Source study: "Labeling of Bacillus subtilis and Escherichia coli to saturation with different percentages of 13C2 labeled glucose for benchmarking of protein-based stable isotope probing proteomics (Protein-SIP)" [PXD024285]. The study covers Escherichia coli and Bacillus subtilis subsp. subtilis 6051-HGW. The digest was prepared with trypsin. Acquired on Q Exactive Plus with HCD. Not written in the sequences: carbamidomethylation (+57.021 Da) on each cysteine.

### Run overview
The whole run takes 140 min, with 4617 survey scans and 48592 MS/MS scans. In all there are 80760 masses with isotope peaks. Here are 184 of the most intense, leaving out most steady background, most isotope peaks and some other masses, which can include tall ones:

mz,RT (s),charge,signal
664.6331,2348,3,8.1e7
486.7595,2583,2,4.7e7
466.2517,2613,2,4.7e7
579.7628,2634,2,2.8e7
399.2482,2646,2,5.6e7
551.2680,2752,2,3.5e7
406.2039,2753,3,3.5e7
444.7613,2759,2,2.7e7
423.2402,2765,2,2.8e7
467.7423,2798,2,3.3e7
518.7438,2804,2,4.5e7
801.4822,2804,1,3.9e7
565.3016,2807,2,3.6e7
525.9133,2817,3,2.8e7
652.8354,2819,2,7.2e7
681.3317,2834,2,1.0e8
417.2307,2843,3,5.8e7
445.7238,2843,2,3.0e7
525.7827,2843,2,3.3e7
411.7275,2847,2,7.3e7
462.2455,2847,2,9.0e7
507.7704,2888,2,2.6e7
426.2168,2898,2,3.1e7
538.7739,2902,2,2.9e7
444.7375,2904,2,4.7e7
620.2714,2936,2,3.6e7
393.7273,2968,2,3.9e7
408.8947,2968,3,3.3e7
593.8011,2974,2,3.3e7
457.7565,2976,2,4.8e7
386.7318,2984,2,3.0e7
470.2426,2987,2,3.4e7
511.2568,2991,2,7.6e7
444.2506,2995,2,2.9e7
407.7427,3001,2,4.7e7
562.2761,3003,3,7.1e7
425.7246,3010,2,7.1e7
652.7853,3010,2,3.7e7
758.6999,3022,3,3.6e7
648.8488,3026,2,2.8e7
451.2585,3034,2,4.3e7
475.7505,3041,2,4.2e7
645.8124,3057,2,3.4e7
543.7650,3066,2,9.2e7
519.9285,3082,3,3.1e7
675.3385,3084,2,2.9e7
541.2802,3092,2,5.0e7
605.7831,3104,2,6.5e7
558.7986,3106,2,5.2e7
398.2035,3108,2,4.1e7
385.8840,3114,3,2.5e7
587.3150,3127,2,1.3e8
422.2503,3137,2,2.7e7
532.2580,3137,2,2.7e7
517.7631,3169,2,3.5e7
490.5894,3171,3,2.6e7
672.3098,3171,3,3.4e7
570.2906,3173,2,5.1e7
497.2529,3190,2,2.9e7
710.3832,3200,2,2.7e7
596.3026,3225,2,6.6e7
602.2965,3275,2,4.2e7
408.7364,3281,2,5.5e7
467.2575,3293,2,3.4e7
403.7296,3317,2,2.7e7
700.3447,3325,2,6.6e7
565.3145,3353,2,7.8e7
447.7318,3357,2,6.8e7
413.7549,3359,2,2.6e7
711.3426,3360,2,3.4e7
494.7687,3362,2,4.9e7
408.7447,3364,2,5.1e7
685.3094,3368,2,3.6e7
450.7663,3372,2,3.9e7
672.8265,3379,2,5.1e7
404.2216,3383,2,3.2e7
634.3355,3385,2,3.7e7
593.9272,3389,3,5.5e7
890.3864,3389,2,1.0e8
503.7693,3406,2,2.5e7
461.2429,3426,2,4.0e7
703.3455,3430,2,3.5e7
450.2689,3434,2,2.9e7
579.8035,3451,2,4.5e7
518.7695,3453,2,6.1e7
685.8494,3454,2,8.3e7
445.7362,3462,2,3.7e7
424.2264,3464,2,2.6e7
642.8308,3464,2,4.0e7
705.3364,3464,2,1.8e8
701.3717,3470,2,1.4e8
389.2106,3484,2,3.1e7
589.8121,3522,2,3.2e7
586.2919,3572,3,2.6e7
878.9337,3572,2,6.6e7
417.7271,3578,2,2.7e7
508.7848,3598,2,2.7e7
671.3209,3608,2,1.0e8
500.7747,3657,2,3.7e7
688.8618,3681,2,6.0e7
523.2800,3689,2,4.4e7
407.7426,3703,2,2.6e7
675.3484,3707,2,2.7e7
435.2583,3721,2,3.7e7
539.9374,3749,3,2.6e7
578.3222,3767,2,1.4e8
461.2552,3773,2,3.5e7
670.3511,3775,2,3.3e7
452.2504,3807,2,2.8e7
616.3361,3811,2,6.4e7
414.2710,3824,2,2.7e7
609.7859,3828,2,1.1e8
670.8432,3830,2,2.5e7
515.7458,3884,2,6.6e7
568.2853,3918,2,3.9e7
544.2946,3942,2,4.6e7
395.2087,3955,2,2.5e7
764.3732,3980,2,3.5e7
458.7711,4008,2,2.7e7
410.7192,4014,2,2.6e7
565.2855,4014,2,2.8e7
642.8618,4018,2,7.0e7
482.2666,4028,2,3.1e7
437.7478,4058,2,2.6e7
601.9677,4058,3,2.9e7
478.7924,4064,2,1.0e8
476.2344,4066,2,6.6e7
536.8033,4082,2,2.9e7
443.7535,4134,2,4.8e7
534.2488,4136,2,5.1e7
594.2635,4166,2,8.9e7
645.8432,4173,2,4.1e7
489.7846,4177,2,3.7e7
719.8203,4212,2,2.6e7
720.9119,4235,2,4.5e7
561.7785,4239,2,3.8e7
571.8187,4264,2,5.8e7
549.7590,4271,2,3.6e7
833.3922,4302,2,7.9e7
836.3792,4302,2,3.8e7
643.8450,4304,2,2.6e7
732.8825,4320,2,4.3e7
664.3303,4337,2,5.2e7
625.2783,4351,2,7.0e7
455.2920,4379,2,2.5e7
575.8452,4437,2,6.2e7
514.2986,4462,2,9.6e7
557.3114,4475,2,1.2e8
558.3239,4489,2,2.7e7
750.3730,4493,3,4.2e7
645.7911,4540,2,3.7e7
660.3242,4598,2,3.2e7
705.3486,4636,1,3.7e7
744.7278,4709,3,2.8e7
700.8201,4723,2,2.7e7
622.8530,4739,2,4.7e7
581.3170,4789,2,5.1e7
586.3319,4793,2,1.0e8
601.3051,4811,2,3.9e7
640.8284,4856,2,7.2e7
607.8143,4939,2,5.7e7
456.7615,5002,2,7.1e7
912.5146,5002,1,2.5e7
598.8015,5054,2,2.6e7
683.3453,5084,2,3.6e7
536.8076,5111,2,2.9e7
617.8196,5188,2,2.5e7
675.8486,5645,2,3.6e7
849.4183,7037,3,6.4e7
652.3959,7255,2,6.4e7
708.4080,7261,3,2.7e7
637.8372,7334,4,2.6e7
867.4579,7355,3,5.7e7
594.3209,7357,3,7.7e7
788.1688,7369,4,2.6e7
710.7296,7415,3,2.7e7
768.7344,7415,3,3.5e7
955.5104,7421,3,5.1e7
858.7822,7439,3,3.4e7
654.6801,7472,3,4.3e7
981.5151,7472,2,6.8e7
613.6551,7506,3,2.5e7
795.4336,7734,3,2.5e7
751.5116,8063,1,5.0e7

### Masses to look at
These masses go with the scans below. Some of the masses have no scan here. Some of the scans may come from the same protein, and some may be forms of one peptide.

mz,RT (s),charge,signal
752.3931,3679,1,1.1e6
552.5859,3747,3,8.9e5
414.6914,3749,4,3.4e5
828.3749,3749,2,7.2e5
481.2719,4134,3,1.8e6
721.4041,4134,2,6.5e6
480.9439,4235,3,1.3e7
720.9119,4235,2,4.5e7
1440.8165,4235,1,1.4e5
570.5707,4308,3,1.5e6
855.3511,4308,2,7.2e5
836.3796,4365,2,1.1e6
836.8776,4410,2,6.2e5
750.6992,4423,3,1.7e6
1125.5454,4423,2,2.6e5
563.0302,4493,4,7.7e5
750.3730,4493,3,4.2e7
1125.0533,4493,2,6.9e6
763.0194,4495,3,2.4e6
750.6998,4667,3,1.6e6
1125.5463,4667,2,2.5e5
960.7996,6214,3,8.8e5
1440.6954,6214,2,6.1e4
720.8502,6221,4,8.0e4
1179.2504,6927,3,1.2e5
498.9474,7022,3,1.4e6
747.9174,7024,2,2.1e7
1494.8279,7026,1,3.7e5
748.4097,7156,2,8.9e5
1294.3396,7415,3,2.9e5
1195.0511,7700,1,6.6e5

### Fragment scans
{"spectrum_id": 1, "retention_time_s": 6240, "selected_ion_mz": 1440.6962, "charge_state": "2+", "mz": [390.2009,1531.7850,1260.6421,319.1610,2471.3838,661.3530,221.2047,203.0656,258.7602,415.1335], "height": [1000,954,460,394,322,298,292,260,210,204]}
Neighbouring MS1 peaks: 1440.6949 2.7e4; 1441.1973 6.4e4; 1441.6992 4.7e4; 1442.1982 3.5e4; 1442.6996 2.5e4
Hits:
1. TYDSADLNGGNLQTGLTAGGEALTAVAN[Deamidated]GK (0.50)
2. other (0.50)
From: Flagellin (fliC, P04949), if the peptide is right
Fragment annotation:
319.1610  y3
390.2009  y4
661.3530  y7
1260.6421  y14
1531.7850  y17
203.0656  internal DS

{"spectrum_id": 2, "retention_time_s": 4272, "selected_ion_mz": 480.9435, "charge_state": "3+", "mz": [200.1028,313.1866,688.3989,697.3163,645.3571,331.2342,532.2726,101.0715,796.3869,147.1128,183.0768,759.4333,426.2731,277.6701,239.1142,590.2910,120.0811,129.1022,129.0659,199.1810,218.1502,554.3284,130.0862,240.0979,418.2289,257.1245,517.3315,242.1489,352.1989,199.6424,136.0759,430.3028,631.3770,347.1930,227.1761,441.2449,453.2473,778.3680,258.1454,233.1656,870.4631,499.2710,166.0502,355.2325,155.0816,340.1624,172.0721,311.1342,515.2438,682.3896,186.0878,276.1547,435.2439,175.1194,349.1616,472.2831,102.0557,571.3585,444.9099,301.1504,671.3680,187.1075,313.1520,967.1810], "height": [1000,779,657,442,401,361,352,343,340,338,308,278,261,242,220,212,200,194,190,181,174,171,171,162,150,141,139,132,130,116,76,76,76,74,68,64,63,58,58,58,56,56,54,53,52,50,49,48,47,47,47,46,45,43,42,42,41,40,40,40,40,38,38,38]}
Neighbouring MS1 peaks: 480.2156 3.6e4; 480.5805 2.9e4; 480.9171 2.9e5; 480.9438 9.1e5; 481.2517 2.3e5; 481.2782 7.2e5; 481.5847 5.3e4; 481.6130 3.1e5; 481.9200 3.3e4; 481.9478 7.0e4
Hits:
1. AQIIQQAGNSVLAK (0.99)
From: Flagellin (fliC, P04949)
Fragment annotation:
147.1128  y1
218.1502  y2
331.2342  y3
430.3028  y4
517.3315  y5
631.3770  y6
688.3989  y7
759.4333  y8
200.1028  b2
313.1866  b3
426.2731  b4
554.3284  b5
682.3896  b6
129.1022  y1-18
130.0862  y1-17
671.3680  y7-17
870.4631  y9-17
435.2439  y9-18(2+)
499.2710  y10-18(2+)
183.0768  b2-17
129.0659  internal AG
172.0721  internal GN
187.1075  internal SV
199.1810  internal II-28
227.1761  internal II
242.1489  internal QI
257.1245  internal QQ
301.1504  internal NSV
355.2325  internal QII
441.2449  internal IQQA
101.0715  Q immonium
Likely also present: THLTEDVINAAEK, 3+, precursor 480.92. Ions: b2 239.1142, y2 276.1547, y3 347.1930, b3 352.1989, y4 418.2289, b4 453.2473, y5 532.2726, y6 645.3571, b6 697.3163, b7 796.3869

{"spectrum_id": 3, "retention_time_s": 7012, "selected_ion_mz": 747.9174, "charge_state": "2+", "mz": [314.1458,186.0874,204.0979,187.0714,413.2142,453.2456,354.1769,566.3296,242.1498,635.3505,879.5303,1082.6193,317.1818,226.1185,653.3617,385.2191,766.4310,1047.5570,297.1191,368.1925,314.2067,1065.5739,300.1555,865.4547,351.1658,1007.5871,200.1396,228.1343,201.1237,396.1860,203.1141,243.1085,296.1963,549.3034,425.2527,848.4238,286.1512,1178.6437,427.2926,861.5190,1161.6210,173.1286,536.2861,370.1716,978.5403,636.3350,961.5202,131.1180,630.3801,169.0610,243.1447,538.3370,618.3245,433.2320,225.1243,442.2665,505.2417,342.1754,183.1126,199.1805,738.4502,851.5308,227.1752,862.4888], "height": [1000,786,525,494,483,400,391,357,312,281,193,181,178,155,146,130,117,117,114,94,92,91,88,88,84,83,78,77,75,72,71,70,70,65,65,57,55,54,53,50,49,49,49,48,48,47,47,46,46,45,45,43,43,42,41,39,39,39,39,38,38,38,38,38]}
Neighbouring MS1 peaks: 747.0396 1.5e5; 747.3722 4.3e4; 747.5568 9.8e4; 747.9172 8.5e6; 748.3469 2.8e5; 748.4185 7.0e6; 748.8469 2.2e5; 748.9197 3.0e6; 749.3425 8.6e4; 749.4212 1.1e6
Hits:
1. ANQVPQQVLSLLQG (0.99)
From: Flagellin (fliC, P04949)
Fragment annotation:
204.0979  y2
317.1818  y3
630.3801  y6
1082.6193  y10
186.0874  b2
314.1458  b3
413.2142  b4
865.4547  b8
978.5403  b9
1065.5739  b10
1178.6437  b11
187.0714  y2-17
300.1555  y3-17
169.0610  b2-17
297.1191  b3-17
396.1860  b4-17
848.4238  b8-17
1047.5570  b10-18
1161.6210  b11-17
286.1512  a3
385.2191  a4
173.1286  internal LS-28
183.1126  internal LS-18
199.1805  internal LL-28
200.1396  internal QV-28
201.1237  internal LS
226.1185  internal PQ
227.1752  internal LL
228.1343  internal QV
242.1498  internal LQ
243.1085  internal NQ
296.1963  internal LSL-18
314.2067  internal LSL
342.1754  internal NQV
354.1769  internal PQQ
427.2926  internal LSLL
442.2665  internal SLLQ
453.2456  internal QVPQ
566.3296  internal PQQVL
653.3617  internal PQQVLS

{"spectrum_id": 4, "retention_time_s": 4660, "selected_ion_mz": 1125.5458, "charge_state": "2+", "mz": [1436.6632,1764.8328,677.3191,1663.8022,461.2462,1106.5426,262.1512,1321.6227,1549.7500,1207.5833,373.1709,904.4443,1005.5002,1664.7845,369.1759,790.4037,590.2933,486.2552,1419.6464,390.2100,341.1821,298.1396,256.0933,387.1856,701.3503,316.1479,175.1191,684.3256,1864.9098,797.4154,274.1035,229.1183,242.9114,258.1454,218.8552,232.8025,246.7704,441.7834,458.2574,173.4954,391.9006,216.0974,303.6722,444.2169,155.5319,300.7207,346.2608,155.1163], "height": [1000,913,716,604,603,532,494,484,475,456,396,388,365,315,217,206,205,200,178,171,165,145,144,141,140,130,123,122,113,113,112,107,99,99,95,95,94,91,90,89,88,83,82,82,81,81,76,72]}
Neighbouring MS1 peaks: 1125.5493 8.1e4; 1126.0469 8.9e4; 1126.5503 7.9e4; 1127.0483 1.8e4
Hits:
1. LDSAVTNLN[Deamidated]NTTTNLSEAQSR (0.90)
2. LDSAVTNLNN[Deamidated]TTTNLSEAQSR (0.10)
The site of the modification is ambiguous.
From: Flagellin (fliC, P04949)
Fragment annotation under the best match:
175.1191  y1
262.1512  y2
390.2100  y3
461.2462  y4
590.2933  y5
677.3191  y6
790.4037  y7
904.4443  y8
1005.5002  y9
1106.5426  y10
1207.5833  y11
1321.6227  y12
1436.6632  y13
1549.7500  y14
1663.8022  y15
1764.8328  y16
229.1183  b2
316.1479  b3
387.1856  b4
486.2552  b5
701.3503  b7
444.2169  y4-17
1419.6464  y13-17
298.1396  b3-18
369.1759  b4-18
684.3256  b7-17
797.4154  b8-17
458.2574  a5
216.0974  internal TN
256.0933  internal DSA-18
258.1454  internal SAV
274.1035  internal DSA
373.1709  internal DSAV

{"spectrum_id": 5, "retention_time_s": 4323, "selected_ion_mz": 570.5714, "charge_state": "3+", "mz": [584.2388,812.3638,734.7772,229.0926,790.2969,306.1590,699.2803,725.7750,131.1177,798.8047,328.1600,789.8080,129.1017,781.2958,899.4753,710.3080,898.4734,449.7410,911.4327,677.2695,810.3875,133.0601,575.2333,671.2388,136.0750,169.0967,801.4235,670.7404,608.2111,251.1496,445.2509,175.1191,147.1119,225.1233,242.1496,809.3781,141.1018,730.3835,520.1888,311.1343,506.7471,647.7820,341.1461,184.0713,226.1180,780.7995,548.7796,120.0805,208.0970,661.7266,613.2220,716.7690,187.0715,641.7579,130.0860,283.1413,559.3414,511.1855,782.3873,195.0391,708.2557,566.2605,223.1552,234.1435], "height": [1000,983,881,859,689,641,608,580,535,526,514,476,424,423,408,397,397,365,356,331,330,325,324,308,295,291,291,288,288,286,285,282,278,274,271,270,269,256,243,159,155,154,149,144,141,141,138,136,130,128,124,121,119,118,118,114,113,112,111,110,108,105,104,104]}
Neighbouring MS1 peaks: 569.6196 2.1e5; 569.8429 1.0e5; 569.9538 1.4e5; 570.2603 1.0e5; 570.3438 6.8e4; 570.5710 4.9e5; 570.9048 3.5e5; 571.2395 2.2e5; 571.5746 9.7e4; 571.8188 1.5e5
Hits:
1. IQDADYATEVSNMSK with a calcium ion in place of two protons (+37.947 Da) (unlocalised) (0.90)
From: Flagellin (fliC, P04949)
Fragment annotation:
147.1119  y1
234.1435  y2
566.2605  y5
584.2388  y10(2+)
641.7579  y11(2+)
677.2695  y12(2+)
734.7772  y13(2+)
798.8047  y14(2+)
242.1496  b2
129.1017  y1-18
130.0860  y1-17
575.2333  y10-18(2+)
725.7750  y13-18(2+)
789.8080  y14-18(2+)
790.2969  y14-17(2+)
225.1233  b2-17
136.0750  Y immonium

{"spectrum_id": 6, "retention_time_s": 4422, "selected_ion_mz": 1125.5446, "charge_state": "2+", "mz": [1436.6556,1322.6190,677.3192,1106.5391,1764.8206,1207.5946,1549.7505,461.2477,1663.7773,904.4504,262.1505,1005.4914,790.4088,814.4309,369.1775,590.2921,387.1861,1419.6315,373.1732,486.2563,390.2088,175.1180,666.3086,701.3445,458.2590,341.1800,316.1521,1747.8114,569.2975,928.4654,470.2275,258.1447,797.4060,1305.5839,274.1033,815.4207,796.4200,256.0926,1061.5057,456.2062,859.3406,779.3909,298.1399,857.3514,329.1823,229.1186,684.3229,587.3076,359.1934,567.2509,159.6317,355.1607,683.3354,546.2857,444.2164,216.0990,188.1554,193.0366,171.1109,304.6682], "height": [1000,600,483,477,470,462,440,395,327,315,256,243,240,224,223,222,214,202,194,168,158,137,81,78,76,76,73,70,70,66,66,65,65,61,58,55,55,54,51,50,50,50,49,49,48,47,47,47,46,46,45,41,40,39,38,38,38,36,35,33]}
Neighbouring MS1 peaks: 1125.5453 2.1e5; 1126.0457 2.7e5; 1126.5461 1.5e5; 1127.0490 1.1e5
Same precursor as scan 4, but 4 min earlier. A modification may sit on another residue here, which would move the fragments between the two sites. Shared peaks include that scan's y8, y9, y10, y11, y13, y14, y15 and y16.
Hits:
1. LDSAVTNLNN[Deamidated]TTTNLSEAQSR (0.99)
From: Flagellin (fliC, P04949)
Fragment annotation:
175.1180  y1
262.1505  y2
390.2088  y3
461.2477  y4
590.2921  y5
677.3192  y6
790.4088  y7
904.4504  y8
1005.4914  y9
1106.5391  y10
1207.5946  y11
1322.6190  y12
1436.6556  y13
1549.7505  y14
1663.7773  y15
1764.8206  y16
229.1186  b2
316.1521  b3
387.1861  b4
486.2563  b5
587.3076  b6
701.3445  b7
814.4309  b8
928.4654  b9
444.2164  y4-17
1305.5839  y12-17
1419.6315  y13-17
1747.8114  y16-17
298.1399  b3-18
369.1775  b4-18
569.2975  b6-18
683.3354  b7-18
684.3229  b7-17
796.4200  b8-18
797.4060  b8-17
359.1934  a4
458.2590  a5
171.1109  internal AV
216.0990  internal TN
256.0926  internal DSA-18
258.1447  internal SAV
274.1033  internal DSA
329.1823  internal TNL
373.1732  internal DSAV

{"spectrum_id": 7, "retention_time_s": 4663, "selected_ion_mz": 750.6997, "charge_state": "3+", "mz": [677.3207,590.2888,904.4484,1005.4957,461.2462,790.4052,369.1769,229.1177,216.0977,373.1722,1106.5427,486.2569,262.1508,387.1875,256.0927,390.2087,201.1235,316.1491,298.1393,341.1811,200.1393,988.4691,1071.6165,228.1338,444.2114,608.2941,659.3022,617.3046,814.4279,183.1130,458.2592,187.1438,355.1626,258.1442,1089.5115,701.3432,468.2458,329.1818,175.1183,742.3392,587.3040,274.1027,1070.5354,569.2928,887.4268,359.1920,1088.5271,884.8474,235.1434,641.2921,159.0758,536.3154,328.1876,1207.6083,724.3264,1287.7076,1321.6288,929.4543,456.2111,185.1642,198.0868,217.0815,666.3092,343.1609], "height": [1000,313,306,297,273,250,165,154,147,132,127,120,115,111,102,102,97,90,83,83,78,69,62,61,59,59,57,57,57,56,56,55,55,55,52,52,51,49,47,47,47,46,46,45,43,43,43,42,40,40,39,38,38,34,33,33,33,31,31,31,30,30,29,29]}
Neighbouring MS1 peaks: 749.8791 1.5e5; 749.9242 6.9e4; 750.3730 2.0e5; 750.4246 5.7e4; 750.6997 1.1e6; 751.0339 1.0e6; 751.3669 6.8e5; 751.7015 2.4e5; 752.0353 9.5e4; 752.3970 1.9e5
The same neutral mass as scan 4, at another charge and at about the same time. The peaks in common include scan 4's y4, y5, y6, y7, y8, y9, y10 and y12.
Hits:
1. LDSAVTNLN[Deamidated]NTTTNLSEAQSR (0.95)
From: Flagellin (fliC, P04949)
Fragment annotation:
175.1183  y1
262.1508  y2
390.2087  y3
461.2462  y4
590.2888  y5
677.3207  y6
790.4052  y7
904.4484  y8
1005.4957  y9
1106.5427  y10
1321.6288  y12
229.1177  b2
316.1491  b3
387.1875  b4
486.2569  b5
587.3040  b6
701.3432  b7
814.4279  b8
929.4543  b9
887.4268  y8-17
988.4691  y9-17
1088.5271  y10-18
1089.5115  y10-17
298.1393  b3-18
369.1769  b4-18
468.2458  b5-18
569.2928  b6-18
201.1235  a2
359.1920  a4
458.2592  a5
159.0758  internal SA
198.0868  internal TN-18
200.1393  internal NL-28
216.0977  internal TN
217.0815  internal SE
228.1338  internal NL
256.0927  internal DSA-18
258.1442  internal SAV
274.1027  internal DSA
329.1818  internal TNL
343.1609  internal NLN[Deamidated]
373.1722  internal DSAV
444.2114  internal TNLN[Deamidated]

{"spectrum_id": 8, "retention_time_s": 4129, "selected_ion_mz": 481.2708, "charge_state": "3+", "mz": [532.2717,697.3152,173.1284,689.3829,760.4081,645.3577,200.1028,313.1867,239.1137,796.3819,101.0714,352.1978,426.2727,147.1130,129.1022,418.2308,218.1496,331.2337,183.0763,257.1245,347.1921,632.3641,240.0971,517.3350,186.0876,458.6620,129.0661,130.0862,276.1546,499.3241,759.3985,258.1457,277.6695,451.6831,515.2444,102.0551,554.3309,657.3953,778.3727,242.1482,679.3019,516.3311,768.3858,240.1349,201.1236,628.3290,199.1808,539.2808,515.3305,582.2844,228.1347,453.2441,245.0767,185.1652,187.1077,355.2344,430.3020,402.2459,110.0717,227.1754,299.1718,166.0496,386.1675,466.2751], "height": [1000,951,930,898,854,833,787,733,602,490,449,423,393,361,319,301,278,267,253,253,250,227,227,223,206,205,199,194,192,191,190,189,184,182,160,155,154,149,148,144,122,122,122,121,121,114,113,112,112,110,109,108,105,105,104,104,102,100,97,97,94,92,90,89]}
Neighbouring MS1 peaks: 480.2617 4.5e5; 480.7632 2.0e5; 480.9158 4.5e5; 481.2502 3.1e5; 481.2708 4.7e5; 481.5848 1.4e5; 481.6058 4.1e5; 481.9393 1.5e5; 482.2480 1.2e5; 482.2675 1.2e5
Compared with scan 2, the neutral mass is about 0.98 Da heavier. Shared peaks include that scan's b3, b4, b5, y1, y2, y3, y4 and y5. Moved by the same mass: scan 2's y6 to 632.3641, y7 to 689.3829.
Hits:
1. AQIIQQAGN[Deamidated]SVLAK (0.99)
From: Flagellin (fliC, P04949)
Fragment annotation:
147.1130  y1
218.1496  y2
331.2337  y3
430.3020  y4
517.3350  y5
632.3641  y6
689.3829  y7
200.1028  b2
313.1867  b3
426.2727  b4
554.3309  b5
129.1022  y1-18
130.0862  y1-17
201.1236  y2-17
499.3241  y5-18
183.0763  b2-17
257.1245  internal QAG
355.2344  internal QII
101.0714  Q immonium

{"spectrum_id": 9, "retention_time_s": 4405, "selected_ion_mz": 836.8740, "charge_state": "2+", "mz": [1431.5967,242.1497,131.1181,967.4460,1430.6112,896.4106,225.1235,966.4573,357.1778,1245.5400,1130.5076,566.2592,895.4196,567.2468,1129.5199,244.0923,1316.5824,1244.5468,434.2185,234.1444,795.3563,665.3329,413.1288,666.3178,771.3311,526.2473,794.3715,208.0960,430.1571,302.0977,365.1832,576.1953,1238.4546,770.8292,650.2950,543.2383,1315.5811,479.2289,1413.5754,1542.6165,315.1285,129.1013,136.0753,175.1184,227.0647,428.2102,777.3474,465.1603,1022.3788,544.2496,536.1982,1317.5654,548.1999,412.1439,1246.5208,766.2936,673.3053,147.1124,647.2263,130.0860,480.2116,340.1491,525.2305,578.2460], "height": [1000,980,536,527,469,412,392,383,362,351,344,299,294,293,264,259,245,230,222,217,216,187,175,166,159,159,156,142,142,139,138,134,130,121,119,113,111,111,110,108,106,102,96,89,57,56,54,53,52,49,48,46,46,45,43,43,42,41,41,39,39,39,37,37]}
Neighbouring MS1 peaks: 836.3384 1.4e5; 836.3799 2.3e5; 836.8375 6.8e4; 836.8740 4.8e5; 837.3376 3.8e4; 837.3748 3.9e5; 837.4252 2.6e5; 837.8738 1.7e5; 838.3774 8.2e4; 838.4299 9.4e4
Against scan 5, the neutral mass is about 36.96 Da lighter. Shared peaks include that scan's b2, y1 and y2.
Hits:
1. IQDADYATEVSN[Deamidated]MSK (0.85)
2. other (0.15)
From: Flagellin (fliC, P04949)
Fragment annotation:
147.1124  y1
234.1444  y2
365.1832  y3
480.2116  y4
567.2468  y5
666.3178  y6
795.3563  y7
896.4106  y8
967.4460  y9
1130.5076  y10
1245.5400  y11
1316.5824  y12
1431.5967  y13
242.1497  b2
357.1778  b3
428.2102  b4
543.2383  b5
777.3474  b7
129.1013  y1-18
130.0860  y1-17
1413.5754  y13-18
1542.6165  y14-17
771.3311  y14-18(2+)
225.1235  b2-17
340.1491  b3-17
525.2305  b5-18
244.0923  internal QD
302.0977  internal DAD
315.1285  internal QDA
430.1571  internal QDAD
465.1603  internal DADY
136.0753  Y immonium

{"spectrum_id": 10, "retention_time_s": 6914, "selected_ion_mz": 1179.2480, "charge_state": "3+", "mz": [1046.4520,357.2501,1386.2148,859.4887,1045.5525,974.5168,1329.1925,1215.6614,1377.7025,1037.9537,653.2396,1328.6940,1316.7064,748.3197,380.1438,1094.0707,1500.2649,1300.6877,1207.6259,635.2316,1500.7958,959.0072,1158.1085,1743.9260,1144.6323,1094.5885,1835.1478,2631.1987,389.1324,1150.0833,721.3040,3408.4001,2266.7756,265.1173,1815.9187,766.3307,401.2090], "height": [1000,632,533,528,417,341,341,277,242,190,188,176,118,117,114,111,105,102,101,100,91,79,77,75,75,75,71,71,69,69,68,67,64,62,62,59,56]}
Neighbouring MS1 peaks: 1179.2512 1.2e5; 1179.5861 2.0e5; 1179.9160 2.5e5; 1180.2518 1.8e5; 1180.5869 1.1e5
Hits:
1. TYDSADLNGGNLQTGLTAGGEALTAVAN[Deamidated]GKTTDPLK (0.90)
From: Flagellin (fliC, P04949)
Fragment annotation:
357.2501  y3
859.4887  y8
974.5168  y9
1045.5525  y10
1144.6323  y11
1215.6614  y12
1316.7064  y13
1743.9260  y18
1094.0707  y23(2+)
1158.1085  y24(2+)
1328.6940  y28(2+)
265.1173  b2
380.1438  b3
653.2396  b6
766.3307  b7
635.2316  b6-18
748.3197  b7-18
389.1324  internal DSAD
1329.1925  y28(2+)+i

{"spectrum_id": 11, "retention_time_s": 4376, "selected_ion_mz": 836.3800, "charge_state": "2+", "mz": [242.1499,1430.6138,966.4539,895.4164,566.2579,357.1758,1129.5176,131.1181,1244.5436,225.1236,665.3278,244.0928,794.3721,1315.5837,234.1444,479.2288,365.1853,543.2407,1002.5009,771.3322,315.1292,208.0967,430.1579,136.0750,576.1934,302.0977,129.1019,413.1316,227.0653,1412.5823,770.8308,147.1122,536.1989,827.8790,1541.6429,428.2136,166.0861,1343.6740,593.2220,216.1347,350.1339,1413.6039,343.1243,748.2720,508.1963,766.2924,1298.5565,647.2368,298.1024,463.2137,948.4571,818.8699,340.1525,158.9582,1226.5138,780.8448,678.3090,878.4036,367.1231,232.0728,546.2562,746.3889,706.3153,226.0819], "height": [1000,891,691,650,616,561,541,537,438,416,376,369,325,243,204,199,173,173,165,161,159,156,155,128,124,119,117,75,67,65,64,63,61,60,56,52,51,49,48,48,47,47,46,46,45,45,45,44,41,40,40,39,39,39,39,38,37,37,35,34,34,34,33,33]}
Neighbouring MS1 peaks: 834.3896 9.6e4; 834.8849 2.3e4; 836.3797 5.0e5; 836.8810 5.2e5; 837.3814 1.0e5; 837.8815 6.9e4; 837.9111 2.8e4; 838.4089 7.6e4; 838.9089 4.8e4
Against scan 9, this peptide measures about 0.99 Da lighter. Shared peaks include that scan's b2, b3, b4, b5, y1, y2 and y3. Moved by the same mass: that scan's y4 to 479.2288, y5 to 566.2579, y6 to 665.3278, y7 to 794.3721, y8 to 895.4164.
Hits:
1. IQDADYATEVSNMSK (0.99)
From: Flagellin (fliC, P04949)
Fragment annotation:
147.1122  y1
234.1444  y2
365.1853  y3
479.2288  y4
566.2579  y5
665.3278  y6
794.3721  y7
895.4164  y8
966.4539  y9
1129.5176  y10
1244.5436  y11
1315.5837  y12
1430.6138  y13
242.1499  b2
357.1758  b3
428.2136  b4
543.2407  b5
129.1019  y1-18
216.1347  y2-18
1298.5565  y12-17
1541.6429  y14-17
770.8308  y14-18(2+)
225.1236  b2-17
340.1525  b3-17
244.0928  internal QD
302.0977  internal DAD
315.1292  internal QDA
350.1339  internal ADY
430.1579  internal QDAD
136.0750  Y immonium

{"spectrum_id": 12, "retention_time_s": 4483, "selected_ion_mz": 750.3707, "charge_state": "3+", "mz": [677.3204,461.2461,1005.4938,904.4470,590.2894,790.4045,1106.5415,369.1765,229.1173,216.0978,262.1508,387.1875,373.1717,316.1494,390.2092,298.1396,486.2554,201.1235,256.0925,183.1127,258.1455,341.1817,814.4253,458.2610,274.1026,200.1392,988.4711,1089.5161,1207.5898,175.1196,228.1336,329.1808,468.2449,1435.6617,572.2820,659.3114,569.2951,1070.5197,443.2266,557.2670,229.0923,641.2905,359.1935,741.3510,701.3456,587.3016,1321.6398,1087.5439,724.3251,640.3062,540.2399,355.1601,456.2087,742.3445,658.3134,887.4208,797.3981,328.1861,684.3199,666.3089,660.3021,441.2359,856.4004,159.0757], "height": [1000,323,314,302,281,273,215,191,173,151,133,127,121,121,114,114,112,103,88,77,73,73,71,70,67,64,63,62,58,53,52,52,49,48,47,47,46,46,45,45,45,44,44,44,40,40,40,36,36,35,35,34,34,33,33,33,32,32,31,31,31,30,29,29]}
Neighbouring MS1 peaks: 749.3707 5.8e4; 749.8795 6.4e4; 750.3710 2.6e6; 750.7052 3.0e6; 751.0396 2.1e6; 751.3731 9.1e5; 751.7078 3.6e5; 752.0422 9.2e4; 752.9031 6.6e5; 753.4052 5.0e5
Against scan 6, the neutral mass is about 0.98 Da lighter. The peaks in common include scan 6's y4, y5, y6, y7, y8, y9, y10 and y11. Shifted by that mass: that scan's y12 to 1321.6398.
Hits:
1. LDSAVTNLNNTTTNLSEAQSR (0.99)
From: Flagellin (fliC, P04949)
Fragment annotation:
175.1196  y1
262.1508  y2
390.2092  y3
461.2461  y4
590.2894  y5
677.3204  y6
790.4045  y7
904.4470  y8
1005.4938  y9
1106.5415  y10
1207.5898  y11
1321.6398  y12
229.1173  b2
316.1494  b3
387.1875  b4
486.2554  b5
587.3016  b6
701.3456  b7
814.4253  b8
572.2820  y5-18
659.3114  y6-18
887.4208  y8-17
988.4711  y9-17
1089.5161  y10-17
298.1396  b3-18
369.1765  b4-18
468.2449  b5-18
569.2951  b6-18
684.3199  b7-17
797.3981  b8-17
201.1235  a2
359.1935  a4
458.2610  a5
159.0757  internal SA
200.1392  internal NL-28
216.0978  internal TN
228.1336  internal NL
229.0923  internal NN
256.0925  internal DSA-18
258.1455  internal SAV
274.1026  internal DSA
329.1808  internal TNL
373.1717  internal DSAV
443.2266  internal TNLN

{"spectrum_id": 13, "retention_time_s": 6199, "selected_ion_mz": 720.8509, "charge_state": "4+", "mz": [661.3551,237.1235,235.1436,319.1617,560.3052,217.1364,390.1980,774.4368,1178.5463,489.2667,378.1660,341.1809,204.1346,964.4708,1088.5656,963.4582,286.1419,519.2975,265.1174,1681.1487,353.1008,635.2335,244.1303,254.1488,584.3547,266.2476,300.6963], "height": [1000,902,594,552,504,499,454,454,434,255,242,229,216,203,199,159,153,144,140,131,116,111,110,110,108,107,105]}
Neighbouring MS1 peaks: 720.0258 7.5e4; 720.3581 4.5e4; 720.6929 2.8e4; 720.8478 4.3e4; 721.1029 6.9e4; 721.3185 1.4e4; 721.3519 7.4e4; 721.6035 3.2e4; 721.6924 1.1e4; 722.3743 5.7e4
Compared with scan 10, this peptide measures about 655.35 Da lighter. Recurring here: scan 10's b2. Moved by the same mass: scan 10's y8 to 204.1346 (y2 here), y9 to 319.1617 (y3 here), y10 to 390.1980 (y4 here), y12 to 560.3052 (y6 here), y13 to 661.3551 (y7 here).
Hits:
1. TYDSADLNGGNLQTGLTAGGEALTAVAN[Deamidated]GK (0.90)
From: Flagellin (fliC, P04949)
Fragment annotation:
204.1346  y2
319.1617  y3
390.1980  y4
489.2667  y5
560.3052  y6
661.3551  y7
774.4368  y8
1088.5656  y12
265.1174  b2
635.2335  b6-18
237.1235  a2
286.1419  internal VAN[Deamidated]

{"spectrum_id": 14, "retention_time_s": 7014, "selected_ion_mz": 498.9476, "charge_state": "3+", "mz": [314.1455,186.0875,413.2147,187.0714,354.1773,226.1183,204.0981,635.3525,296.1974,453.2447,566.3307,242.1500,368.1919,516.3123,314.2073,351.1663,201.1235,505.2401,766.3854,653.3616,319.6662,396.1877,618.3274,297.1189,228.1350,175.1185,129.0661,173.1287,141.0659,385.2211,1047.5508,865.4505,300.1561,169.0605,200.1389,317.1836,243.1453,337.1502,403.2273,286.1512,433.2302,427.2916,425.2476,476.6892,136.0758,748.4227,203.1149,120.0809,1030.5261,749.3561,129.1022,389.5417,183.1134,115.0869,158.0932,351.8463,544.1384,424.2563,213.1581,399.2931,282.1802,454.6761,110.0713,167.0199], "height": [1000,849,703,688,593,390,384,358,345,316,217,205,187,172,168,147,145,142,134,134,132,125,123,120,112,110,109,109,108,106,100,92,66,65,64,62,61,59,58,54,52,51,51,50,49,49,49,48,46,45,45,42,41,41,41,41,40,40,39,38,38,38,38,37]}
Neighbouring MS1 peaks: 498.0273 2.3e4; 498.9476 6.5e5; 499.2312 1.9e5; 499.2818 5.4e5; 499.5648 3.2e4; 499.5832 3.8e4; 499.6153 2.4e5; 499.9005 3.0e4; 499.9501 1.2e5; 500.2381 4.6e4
The same neutral mass as scan 3, at another charge and at about the same time. Recurring here: scan 3's b2, b3, b4, b8, y2 and y3.
Hits:
1. ANQVPQQVLSLLQG (0.99)
From: Flagellin (fliC, P04949)
Fragment annotation:
204.0981  y2
317.1836  y3
186.0875  b2
314.1455  b3
413.2147  b4
766.3854  b7
865.4505  b8
187.0714  y2-17
300.1561  y3-17
169.0605  b2-17
297.1189  b3-17
396.1877  b4-17
749.3561  b7-17
1047.5508  b10-18
158.0932  a2
286.1512  a3
385.2211  a4
173.1287  internal LS-28
183.1134  internal LS-18
200.1389  internal QV-28
201.1235  internal LS
213.1581  internal VL
226.1183  internal PQ
228.1350  internal QV
242.1500  internal LQ
296.1974  internal LSL-18
314.2073  internal LSL
354.1773  internal PQQ
427.2916  internal LSLL
453.2447  internal QVPQ
566.3307  internal PQQVL
653.3616  internal PQQVLS

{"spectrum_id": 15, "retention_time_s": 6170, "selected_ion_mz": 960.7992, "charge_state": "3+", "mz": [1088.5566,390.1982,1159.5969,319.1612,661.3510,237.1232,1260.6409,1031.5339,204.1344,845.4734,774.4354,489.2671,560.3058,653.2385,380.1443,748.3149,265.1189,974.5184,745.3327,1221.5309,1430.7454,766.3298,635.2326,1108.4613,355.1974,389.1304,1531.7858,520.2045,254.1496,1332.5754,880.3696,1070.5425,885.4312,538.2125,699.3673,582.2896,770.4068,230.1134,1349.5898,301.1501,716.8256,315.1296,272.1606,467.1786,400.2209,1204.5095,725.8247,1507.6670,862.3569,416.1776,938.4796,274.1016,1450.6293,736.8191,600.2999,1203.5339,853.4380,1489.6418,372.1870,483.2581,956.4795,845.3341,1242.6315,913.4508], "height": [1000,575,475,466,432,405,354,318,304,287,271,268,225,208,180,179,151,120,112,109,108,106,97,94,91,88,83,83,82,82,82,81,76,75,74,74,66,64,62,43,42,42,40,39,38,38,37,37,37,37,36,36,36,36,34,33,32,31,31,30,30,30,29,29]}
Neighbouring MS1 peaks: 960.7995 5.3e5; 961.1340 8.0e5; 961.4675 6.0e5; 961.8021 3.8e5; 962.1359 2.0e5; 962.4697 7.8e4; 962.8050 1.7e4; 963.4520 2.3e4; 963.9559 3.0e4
The same neutral mass as scan 13, in a different charge state and at about the same time. Recurring here: scan 13's y2, y3, y4, y5, y6, y7, y8 and y12.
Hits:
1. TYDSADLNGGNLQTGLTAGGEALTAVAN[Deamidated]GK (0.99)
From: Flagellin (fliC, P04949)
Fragment annotation:
204.1344  y2
319.1612  y3
390.1982  y4
489.2671  y5
560.3058  y6
661.3510  y7
774.4354  y8
845.4734  y9
974.5184  y10
1031.5339  y11
1088.5566  y12
1159.5969  y13
1260.6409  y14
1430.7454  y16
1531.7858  y17
265.1189  b2
380.1443  b3
467.1786  b4
538.2125  b5
653.2385  b6
766.3298  b7
880.3696  b8
1108.4613  b11
1221.5309  b12
1349.5898  b13
1450.6293  b14
1507.6670  b15
301.1501  y3-18
372.1870  y4-18
1070.5425  y12-18
1242.6315  y14-18
520.2045  b5-18
635.2326  b6-18
748.3149  b7-18
862.3569  b8-18
1203.5339  b12-18
1204.5095  b12-17
1332.5754  b13-17
1489.6418  b15-18
237.1232  a2
230.1134  internal QT
254.1496  internal TGL-18
272.1606  internal TGL
274.1016  internal DSA
315.1296  internal AGGE
389.1304  internal DSAD
400.2209  internal LQTG

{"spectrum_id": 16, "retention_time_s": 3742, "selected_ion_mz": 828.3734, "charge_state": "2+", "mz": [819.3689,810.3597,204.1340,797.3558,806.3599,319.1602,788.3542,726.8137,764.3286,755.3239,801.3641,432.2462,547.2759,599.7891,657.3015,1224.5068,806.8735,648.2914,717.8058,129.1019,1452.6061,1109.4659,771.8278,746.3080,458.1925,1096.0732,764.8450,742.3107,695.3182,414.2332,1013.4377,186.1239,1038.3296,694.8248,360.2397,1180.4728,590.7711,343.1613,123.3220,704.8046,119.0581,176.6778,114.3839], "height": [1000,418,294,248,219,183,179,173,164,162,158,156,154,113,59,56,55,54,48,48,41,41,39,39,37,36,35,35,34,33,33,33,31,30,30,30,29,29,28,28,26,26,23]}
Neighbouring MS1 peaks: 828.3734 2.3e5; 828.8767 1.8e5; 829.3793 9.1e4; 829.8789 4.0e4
Hits:
1. LGGDDGKTEVVDIDGK plus a calcium ion in place of two protons (+37.947 Da), site not determined (0.90)
From: Flagellin (fliC, P04949)
Fragment annotation:
204.1340  y2
319.1602  y3
432.2462  y4
547.2759  y5
1013.4377  y9
599.7891  y11(2+)
657.3015  y12(2+)
771.8278  y15(2+)
343.1613  b4
458.1925  b5
1109.4659  b11
1224.5068  b12
1452.6061  b14
726.8137  b14(2+)
755.3239  b15(2+)
129.1019  y1-18
186.1239  y2-18
414.2332  y4-18
590.7711  y11-18(2+)
648.2914  y12-18(2+)
717.8058  b14-18(2+)
746.3080  b15-18(2+)
819.3689  precursor-18(2+)

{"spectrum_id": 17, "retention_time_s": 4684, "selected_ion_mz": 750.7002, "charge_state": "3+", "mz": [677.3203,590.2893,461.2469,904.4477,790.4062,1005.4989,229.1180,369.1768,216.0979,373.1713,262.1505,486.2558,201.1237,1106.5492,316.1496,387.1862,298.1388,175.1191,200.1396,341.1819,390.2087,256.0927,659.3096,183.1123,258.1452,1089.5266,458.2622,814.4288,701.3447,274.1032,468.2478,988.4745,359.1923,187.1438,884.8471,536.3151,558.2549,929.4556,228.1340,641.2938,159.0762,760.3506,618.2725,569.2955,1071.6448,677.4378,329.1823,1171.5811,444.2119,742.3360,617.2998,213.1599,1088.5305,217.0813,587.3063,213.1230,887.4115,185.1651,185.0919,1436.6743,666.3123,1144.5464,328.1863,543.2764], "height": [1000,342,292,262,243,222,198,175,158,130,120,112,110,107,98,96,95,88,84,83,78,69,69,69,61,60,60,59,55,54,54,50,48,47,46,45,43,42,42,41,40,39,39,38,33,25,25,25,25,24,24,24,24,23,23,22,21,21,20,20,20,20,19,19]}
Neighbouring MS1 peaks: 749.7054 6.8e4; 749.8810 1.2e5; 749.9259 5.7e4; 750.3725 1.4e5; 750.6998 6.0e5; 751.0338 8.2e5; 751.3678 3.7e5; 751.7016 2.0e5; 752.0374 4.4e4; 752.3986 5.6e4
The same precursor as scan 7 and at about the same time. The peaks in common include that scan's y3, y4, y5, y6, y7, y8, y9 and y10.
Hits:
1. LDSAVTNLN[Deamidated]NTTTNLSEAQSR (0.95)
From: Flagellin (fliC, P04949)
Fragment annotation:
175.1191  y1
262.1505  y2
390.2087  y3
461.2469  y4
590.2893  y5
677.3203  y6
790.4062  y7
904.4477  y8
1005.4989  y9
1106.5492  y10
229.1180  b2
316.1496  b3
387.1862  b4
486.2558  b5
587.3063  b6
701.3447  b7
814.4288  b8
929.4556  b9
1144.5464  b11
659.3096  y6-18
988.4745  y9-17
1088.5305  y10-18
298.1388  b3-18
369.1768  b4-18
468.2478  b5-18
569.2955  b6-18
201.1237  a2
359.1923  a4
458.2622  a5
159.0762  internal SA
200.1396  internal NL-28
216.0979  internal TN
217.0813  internal SE
228.1340  internal NL
256.0927  internal DSA-18
258.1452  internal SAV
274.1032  internal DSA
329.1823  internal TNL
373.1713  internal DSAV
444.2119  internal TNLN[Deamidated]

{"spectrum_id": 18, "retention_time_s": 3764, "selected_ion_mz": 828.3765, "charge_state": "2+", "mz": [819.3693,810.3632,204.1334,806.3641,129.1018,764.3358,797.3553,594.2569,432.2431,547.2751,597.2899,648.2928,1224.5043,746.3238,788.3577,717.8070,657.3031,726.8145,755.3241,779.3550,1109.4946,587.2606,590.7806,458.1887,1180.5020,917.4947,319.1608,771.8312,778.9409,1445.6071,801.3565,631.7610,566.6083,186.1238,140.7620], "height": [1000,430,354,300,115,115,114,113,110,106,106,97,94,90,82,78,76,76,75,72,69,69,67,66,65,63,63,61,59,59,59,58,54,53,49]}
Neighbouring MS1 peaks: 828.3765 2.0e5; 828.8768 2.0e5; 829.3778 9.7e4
The same precursor as scan 16 and at about the same time. Recurring here: that scan's b14(2+), b15(2+), y2, y3, y4, y5, y12(2+) and y15(2+).
Hits:
1. LGGDDGKTEVVDIDGK + a calcium ion in place of two protons (+37.947 Da) (site open) (0.90)
From: Flagellin (fliC, P04949)
Fragment annotation:
204.1334  y2
319.1608  y3
432.2431  y4
547.2751  y5
657.3031  y12(2+)
771.8312  y15(2+)
458.1887  b5
1109.4946  b11
1224.5043  b12
726.8145  b14(2+)
755.3241  b15(2+)
129.1018  y1-18
186.1238  y2-18
590.7806  y11-18(2+)
648.2928  y12-18(2+)
717.8070  b14-18(2+)
746.3238  b15-18(2+)
819.3693  precursor-18(2+)

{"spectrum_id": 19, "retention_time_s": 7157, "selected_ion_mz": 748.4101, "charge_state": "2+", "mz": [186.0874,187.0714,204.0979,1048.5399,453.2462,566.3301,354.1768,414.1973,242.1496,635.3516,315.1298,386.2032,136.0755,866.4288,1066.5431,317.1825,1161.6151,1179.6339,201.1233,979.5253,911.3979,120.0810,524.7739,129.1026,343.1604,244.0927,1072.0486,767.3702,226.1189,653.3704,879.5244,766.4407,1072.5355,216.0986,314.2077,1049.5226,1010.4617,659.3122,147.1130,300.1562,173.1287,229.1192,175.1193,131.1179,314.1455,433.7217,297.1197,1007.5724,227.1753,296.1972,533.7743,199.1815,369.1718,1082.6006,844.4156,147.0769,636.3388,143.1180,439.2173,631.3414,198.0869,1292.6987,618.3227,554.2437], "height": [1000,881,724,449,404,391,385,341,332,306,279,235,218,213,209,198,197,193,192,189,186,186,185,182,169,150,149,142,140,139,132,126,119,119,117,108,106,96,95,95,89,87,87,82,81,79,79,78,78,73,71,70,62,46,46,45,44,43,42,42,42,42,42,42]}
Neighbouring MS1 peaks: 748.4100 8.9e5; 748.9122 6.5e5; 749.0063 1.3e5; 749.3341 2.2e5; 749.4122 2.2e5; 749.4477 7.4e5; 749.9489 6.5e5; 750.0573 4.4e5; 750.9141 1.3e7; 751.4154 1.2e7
Relative to scan 14, the neutral mass is about 0.98 Da heavier. Recurring here: that scan's y2 and y3. Moved by the same mass: scan 14's b2 to 187.0714, b3 to 315.1298, b4 to 414.1973, b7 to 767.3702, b8 to 866.4288.
Hits:
1. AN[Deamidated]QVPQQVLSLLQG (0.90)
2. ANQ[Deamidated]VPQQVLSLLQG (0.10)
The site of the modification is ambiguous.
From: Flagellin (fliC, P04949)
Fragment annotation under the best match:
204.0979  y2
317.1825  y3
1082.6006  y10
187.0714  b2
315.1298  b3
414.1973  b4
767.3702  b7
866.4288  b8
979.5253  b9
1066.5431  b10
1179.6339  b11
1292.6987  b12
186.0874  y2-18
300.1562  y3-17
297.1197  b3-18
1048.5399  b10-18
1049.5226  b10-17
1161.6151  b11-18
386.2032  a4
296.1972  internal LSL-18
314.2077  internal LSL
343.1604  internal N[Deamidated]QV
354.1768  internal PQQ
453.2462  internal QVPQ
566.3301  internal PQQVL

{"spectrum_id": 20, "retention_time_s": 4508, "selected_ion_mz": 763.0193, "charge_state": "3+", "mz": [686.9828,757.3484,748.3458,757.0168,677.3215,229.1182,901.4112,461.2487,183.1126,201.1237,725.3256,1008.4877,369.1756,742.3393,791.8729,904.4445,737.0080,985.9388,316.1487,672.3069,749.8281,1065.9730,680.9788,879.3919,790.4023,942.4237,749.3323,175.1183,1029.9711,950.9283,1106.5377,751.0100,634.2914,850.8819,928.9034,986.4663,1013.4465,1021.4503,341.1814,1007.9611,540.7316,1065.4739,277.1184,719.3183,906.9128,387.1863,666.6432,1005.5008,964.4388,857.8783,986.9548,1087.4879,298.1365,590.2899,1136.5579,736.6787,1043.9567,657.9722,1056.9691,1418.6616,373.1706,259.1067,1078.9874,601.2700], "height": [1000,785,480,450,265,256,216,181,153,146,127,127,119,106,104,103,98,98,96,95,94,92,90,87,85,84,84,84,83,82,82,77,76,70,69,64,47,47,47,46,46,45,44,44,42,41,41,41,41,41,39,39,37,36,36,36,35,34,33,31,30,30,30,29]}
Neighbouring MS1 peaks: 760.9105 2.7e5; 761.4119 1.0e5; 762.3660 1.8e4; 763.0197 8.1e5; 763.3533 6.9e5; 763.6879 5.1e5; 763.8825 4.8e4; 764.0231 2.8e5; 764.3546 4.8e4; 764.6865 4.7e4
Hits: unknown

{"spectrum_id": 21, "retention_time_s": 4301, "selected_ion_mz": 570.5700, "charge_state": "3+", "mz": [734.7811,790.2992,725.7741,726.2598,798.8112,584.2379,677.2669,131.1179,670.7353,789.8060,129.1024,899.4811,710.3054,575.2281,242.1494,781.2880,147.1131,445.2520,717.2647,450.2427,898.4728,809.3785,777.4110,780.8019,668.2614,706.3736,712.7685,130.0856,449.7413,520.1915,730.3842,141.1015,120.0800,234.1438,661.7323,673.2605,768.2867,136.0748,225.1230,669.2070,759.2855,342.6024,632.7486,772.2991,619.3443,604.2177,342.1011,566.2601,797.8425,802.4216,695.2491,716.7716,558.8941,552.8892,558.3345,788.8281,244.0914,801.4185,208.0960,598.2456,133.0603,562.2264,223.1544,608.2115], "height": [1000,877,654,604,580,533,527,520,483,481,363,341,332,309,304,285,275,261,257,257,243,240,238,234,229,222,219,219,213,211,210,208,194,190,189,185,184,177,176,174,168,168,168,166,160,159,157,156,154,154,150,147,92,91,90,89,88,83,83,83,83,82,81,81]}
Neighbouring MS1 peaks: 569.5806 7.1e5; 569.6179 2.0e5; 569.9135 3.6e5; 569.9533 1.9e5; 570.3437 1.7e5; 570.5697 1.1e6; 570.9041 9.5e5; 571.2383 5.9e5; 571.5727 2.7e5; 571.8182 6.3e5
Same precursor as scan 5 and at about the same time. The peaks in common include that scan's b2, y1, y2, y5, y10(2+), y12(2+), y13(2+) and y14(2+).
Hits:
1. IQDADYATEVSNMSK with a calcium ion in place of two protons (+37.947 Da); the site is not settled (0.90)
From: Flagellin (fliC, P04949)
Fragment annotation:
147.1131  y1
234.1438  y2
566.2601  y5
584.2379  y10(2+)
677.2669  y12(2+)
734.7811  y13(2+)
798.8112  y14(2+)
242.1494  b2
129.1024  y1-18
130.0856  y1-17
575.2281  y10-18(2+)
632.7486  y11-18(2+)
668.2614  y12-18(2+)
725.7741  y13-18(2+)
789.8060  y14-18(2+)
790.2992  y14-17(2+)
225.1230  b2-17
244.0914  internal QD
136.0748  Y immonium

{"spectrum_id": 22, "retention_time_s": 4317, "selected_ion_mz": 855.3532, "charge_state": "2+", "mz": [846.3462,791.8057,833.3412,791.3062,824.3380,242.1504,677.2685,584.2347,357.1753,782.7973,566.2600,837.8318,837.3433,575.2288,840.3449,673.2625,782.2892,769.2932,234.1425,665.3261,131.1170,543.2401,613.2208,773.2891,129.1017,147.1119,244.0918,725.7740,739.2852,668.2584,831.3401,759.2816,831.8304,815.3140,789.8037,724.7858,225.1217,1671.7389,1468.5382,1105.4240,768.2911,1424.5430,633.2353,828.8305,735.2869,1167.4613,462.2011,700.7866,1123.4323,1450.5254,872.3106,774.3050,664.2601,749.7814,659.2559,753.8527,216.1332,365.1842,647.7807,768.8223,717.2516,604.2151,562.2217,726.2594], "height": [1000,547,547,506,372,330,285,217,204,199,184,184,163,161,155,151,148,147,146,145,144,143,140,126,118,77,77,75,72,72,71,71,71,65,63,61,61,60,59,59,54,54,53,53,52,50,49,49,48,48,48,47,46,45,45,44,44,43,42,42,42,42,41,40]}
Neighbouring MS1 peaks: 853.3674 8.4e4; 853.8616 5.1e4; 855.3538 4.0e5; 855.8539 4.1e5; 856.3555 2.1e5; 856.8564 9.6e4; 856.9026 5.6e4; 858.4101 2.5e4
The same neutral mass as scan 5, at another charge and at about the same time. Shared peaks include scan 5's b2, y1, y2, y5, y10(2+) and y12(2+).
Hits:
1. IQDADYATEVSNMSK + a calcium ion in place of two protons (+37.947 Da) (site open) (0.90)
From: Flagellin (fliC, P04949)
Fragment annotation:
147.1119  y1
234.1425  y2
365.1842  y3
566.2600  y5
665.3261  y6
1167.4613  y10
584.2347  y10(2+)
677.2685  y12(2+)
1468.5382  y13
242.1504  b2
357.1753  b3
543.2401  b5
129.1017  y1-18
216.1332  y2-18
462.2011  y4-17
575.2288  y10-18(2+)
633.2353  y11-17(2+)
668.2584  y12-18(2+)
1450.5254  y13-18
725.7740  y13-18(2+)
726.2594  y13-17(2+)
789.8037  y14-18(2+)
225.1217  b2-17
846.3462  precursor-18(2+)
244.0918  internal QD

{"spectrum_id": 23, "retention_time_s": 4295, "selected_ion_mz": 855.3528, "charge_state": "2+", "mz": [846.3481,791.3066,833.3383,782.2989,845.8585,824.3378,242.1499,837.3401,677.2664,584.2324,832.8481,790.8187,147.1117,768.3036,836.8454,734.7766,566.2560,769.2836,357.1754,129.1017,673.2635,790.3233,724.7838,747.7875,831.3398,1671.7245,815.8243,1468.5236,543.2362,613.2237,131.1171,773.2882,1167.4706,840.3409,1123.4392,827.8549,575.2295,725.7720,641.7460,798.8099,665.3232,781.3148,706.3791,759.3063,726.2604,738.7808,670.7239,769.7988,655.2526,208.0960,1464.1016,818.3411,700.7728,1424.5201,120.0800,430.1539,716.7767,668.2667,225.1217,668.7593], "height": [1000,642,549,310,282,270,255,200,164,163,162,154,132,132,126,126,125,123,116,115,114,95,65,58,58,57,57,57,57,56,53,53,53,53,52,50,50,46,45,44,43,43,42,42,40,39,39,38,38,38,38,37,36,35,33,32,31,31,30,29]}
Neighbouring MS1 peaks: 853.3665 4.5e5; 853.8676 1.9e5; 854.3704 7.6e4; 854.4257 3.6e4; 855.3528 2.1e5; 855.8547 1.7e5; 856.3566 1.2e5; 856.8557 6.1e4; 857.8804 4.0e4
The same precursor as scan 22 and at about the same time. The peaks in common include scan 22's b2, b3, b5, y1, y5, y6, y10(2+) and y12(2+).
Hits:
1. IQDADYATEVSNMSK with a calcium ion in place of two protons (+37.947 Da); the site is not settled (0.90)
From: Flagellin (fliC, P04949)
Fragment annotation:
147.1117  y1
566.2560  y5
665.3232  y6
584.2324  y10(2+)
641.7460  y11(2+)
677.2664  y12(2+)
734.7766  y13(2+)
798.8099  y14(2+)
242.1499  b2
357.1754  b3
543.2362  b5
129.1017  y1-18
575.2295  y10-18(2+)
725.7720  y13-18(2+)
726.2604  y13-17(2+)
225.1217  b2-17
846.3481  precursor-18(2+)
430.1539  internal QDAD

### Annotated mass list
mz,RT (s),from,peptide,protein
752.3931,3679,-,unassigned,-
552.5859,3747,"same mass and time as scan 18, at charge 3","LGGDDGKTEVVDIDGK, carrying a calcium ion in place of two protons (+37.947 Da) at an undetermined site",fliC
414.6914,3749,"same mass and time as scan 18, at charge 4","LGGDDGKTEVVDIDGK plus a calcium ion in place of two protons (+37.947 Da), site not determined",fliC
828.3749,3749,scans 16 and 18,"LGGDDGKTEVVDIDGK plus a calcium ion in place of two protons (+37.947 Da), site not determined",fliC
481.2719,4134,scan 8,AQIIQQAGN[Deamidated]SVLAK,fliC
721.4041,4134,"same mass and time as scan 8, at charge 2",AQIIQQAGN[Deamidated]SVLAK,fliC
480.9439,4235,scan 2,AQIIQQAGNSVLAK,fliC
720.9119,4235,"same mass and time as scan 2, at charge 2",AQIIQQAGNSVLAK,fliC
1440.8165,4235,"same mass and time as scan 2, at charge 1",AQIIQQAGNSVLAK,fliC
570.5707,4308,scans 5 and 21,IQDADYATEVSNMSK with a calcium ion in place of two protons (+37.947 Da); the site is not settled,fliC
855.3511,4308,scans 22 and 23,IQDADYATEVSNMSK with a calcium ion in place of two protons (+37.947 Da); the site is not settled,fliC
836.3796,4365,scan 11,IQDADYATEVSNMSK,fliC
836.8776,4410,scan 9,IQDADYATEVSN[Deamidated]MSK,fliC
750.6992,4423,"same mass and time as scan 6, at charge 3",LDSAVTNLNN[Deamidated]TTTNLSEAQSR,fliC
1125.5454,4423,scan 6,LDSAVTNLNN[Deamidated]TTTNLSEAQSR,fliC
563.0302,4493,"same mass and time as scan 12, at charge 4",LDSAVTNLNNTTTNLSEAQSR,fliC
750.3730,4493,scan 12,LDSAVTNLNNTTTNLSEAQSR,fliC
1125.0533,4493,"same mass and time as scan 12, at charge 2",LDSAVTNLNNTTTNLSEAQSR,fliC
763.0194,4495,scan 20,unassigned,-
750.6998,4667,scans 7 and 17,LDSAVTNLN[Deamidated]NTTTNLSEAQSR,fliC
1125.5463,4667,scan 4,LDSAVTNLN[Deamidated]NTTTNLSEAQSR (site uncertain),fliC
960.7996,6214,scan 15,TYDSADLNGGNLQTGLTAGGEALTAVAN[Deamidated]GK,fliC
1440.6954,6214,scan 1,TYDSADLNGGNLQTGLTAGGEALTAVAN[Deamidated]GK (uncertain),"fliC, if the peptide is right"
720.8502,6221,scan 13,TYDSADLNGGNLQTGLTAGGEALTAVAN[Deamidated]GK,fliC
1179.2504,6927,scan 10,TYDSADLNGGNLQTGLTAGGEALTAVAN[Deamidated]GKTTDPLK,fliC
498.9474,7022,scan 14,ANQVPQQVLSLLQG,fliC
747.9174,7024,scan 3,ANQVPQQVLSLLQG,fliC
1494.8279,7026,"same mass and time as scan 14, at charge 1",ANQVPQQVLSLLQG,fliC
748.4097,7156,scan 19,AN[Deamidated]QVPQQVLSLLQG (site uncertain),fliC
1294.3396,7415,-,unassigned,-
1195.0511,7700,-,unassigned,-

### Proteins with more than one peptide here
- Scans 2, 3, 4, 5, 6, 7, 8, 9, 10, 11, 12, 13, 14, 15, 16, 17, 18, 19, 21, 22 and 23: 7 peptides of Flagellin (fliC, P04949). These scans cover residues 361-412 and 435-498 of its 498 residues. Scan 1 may belong here too.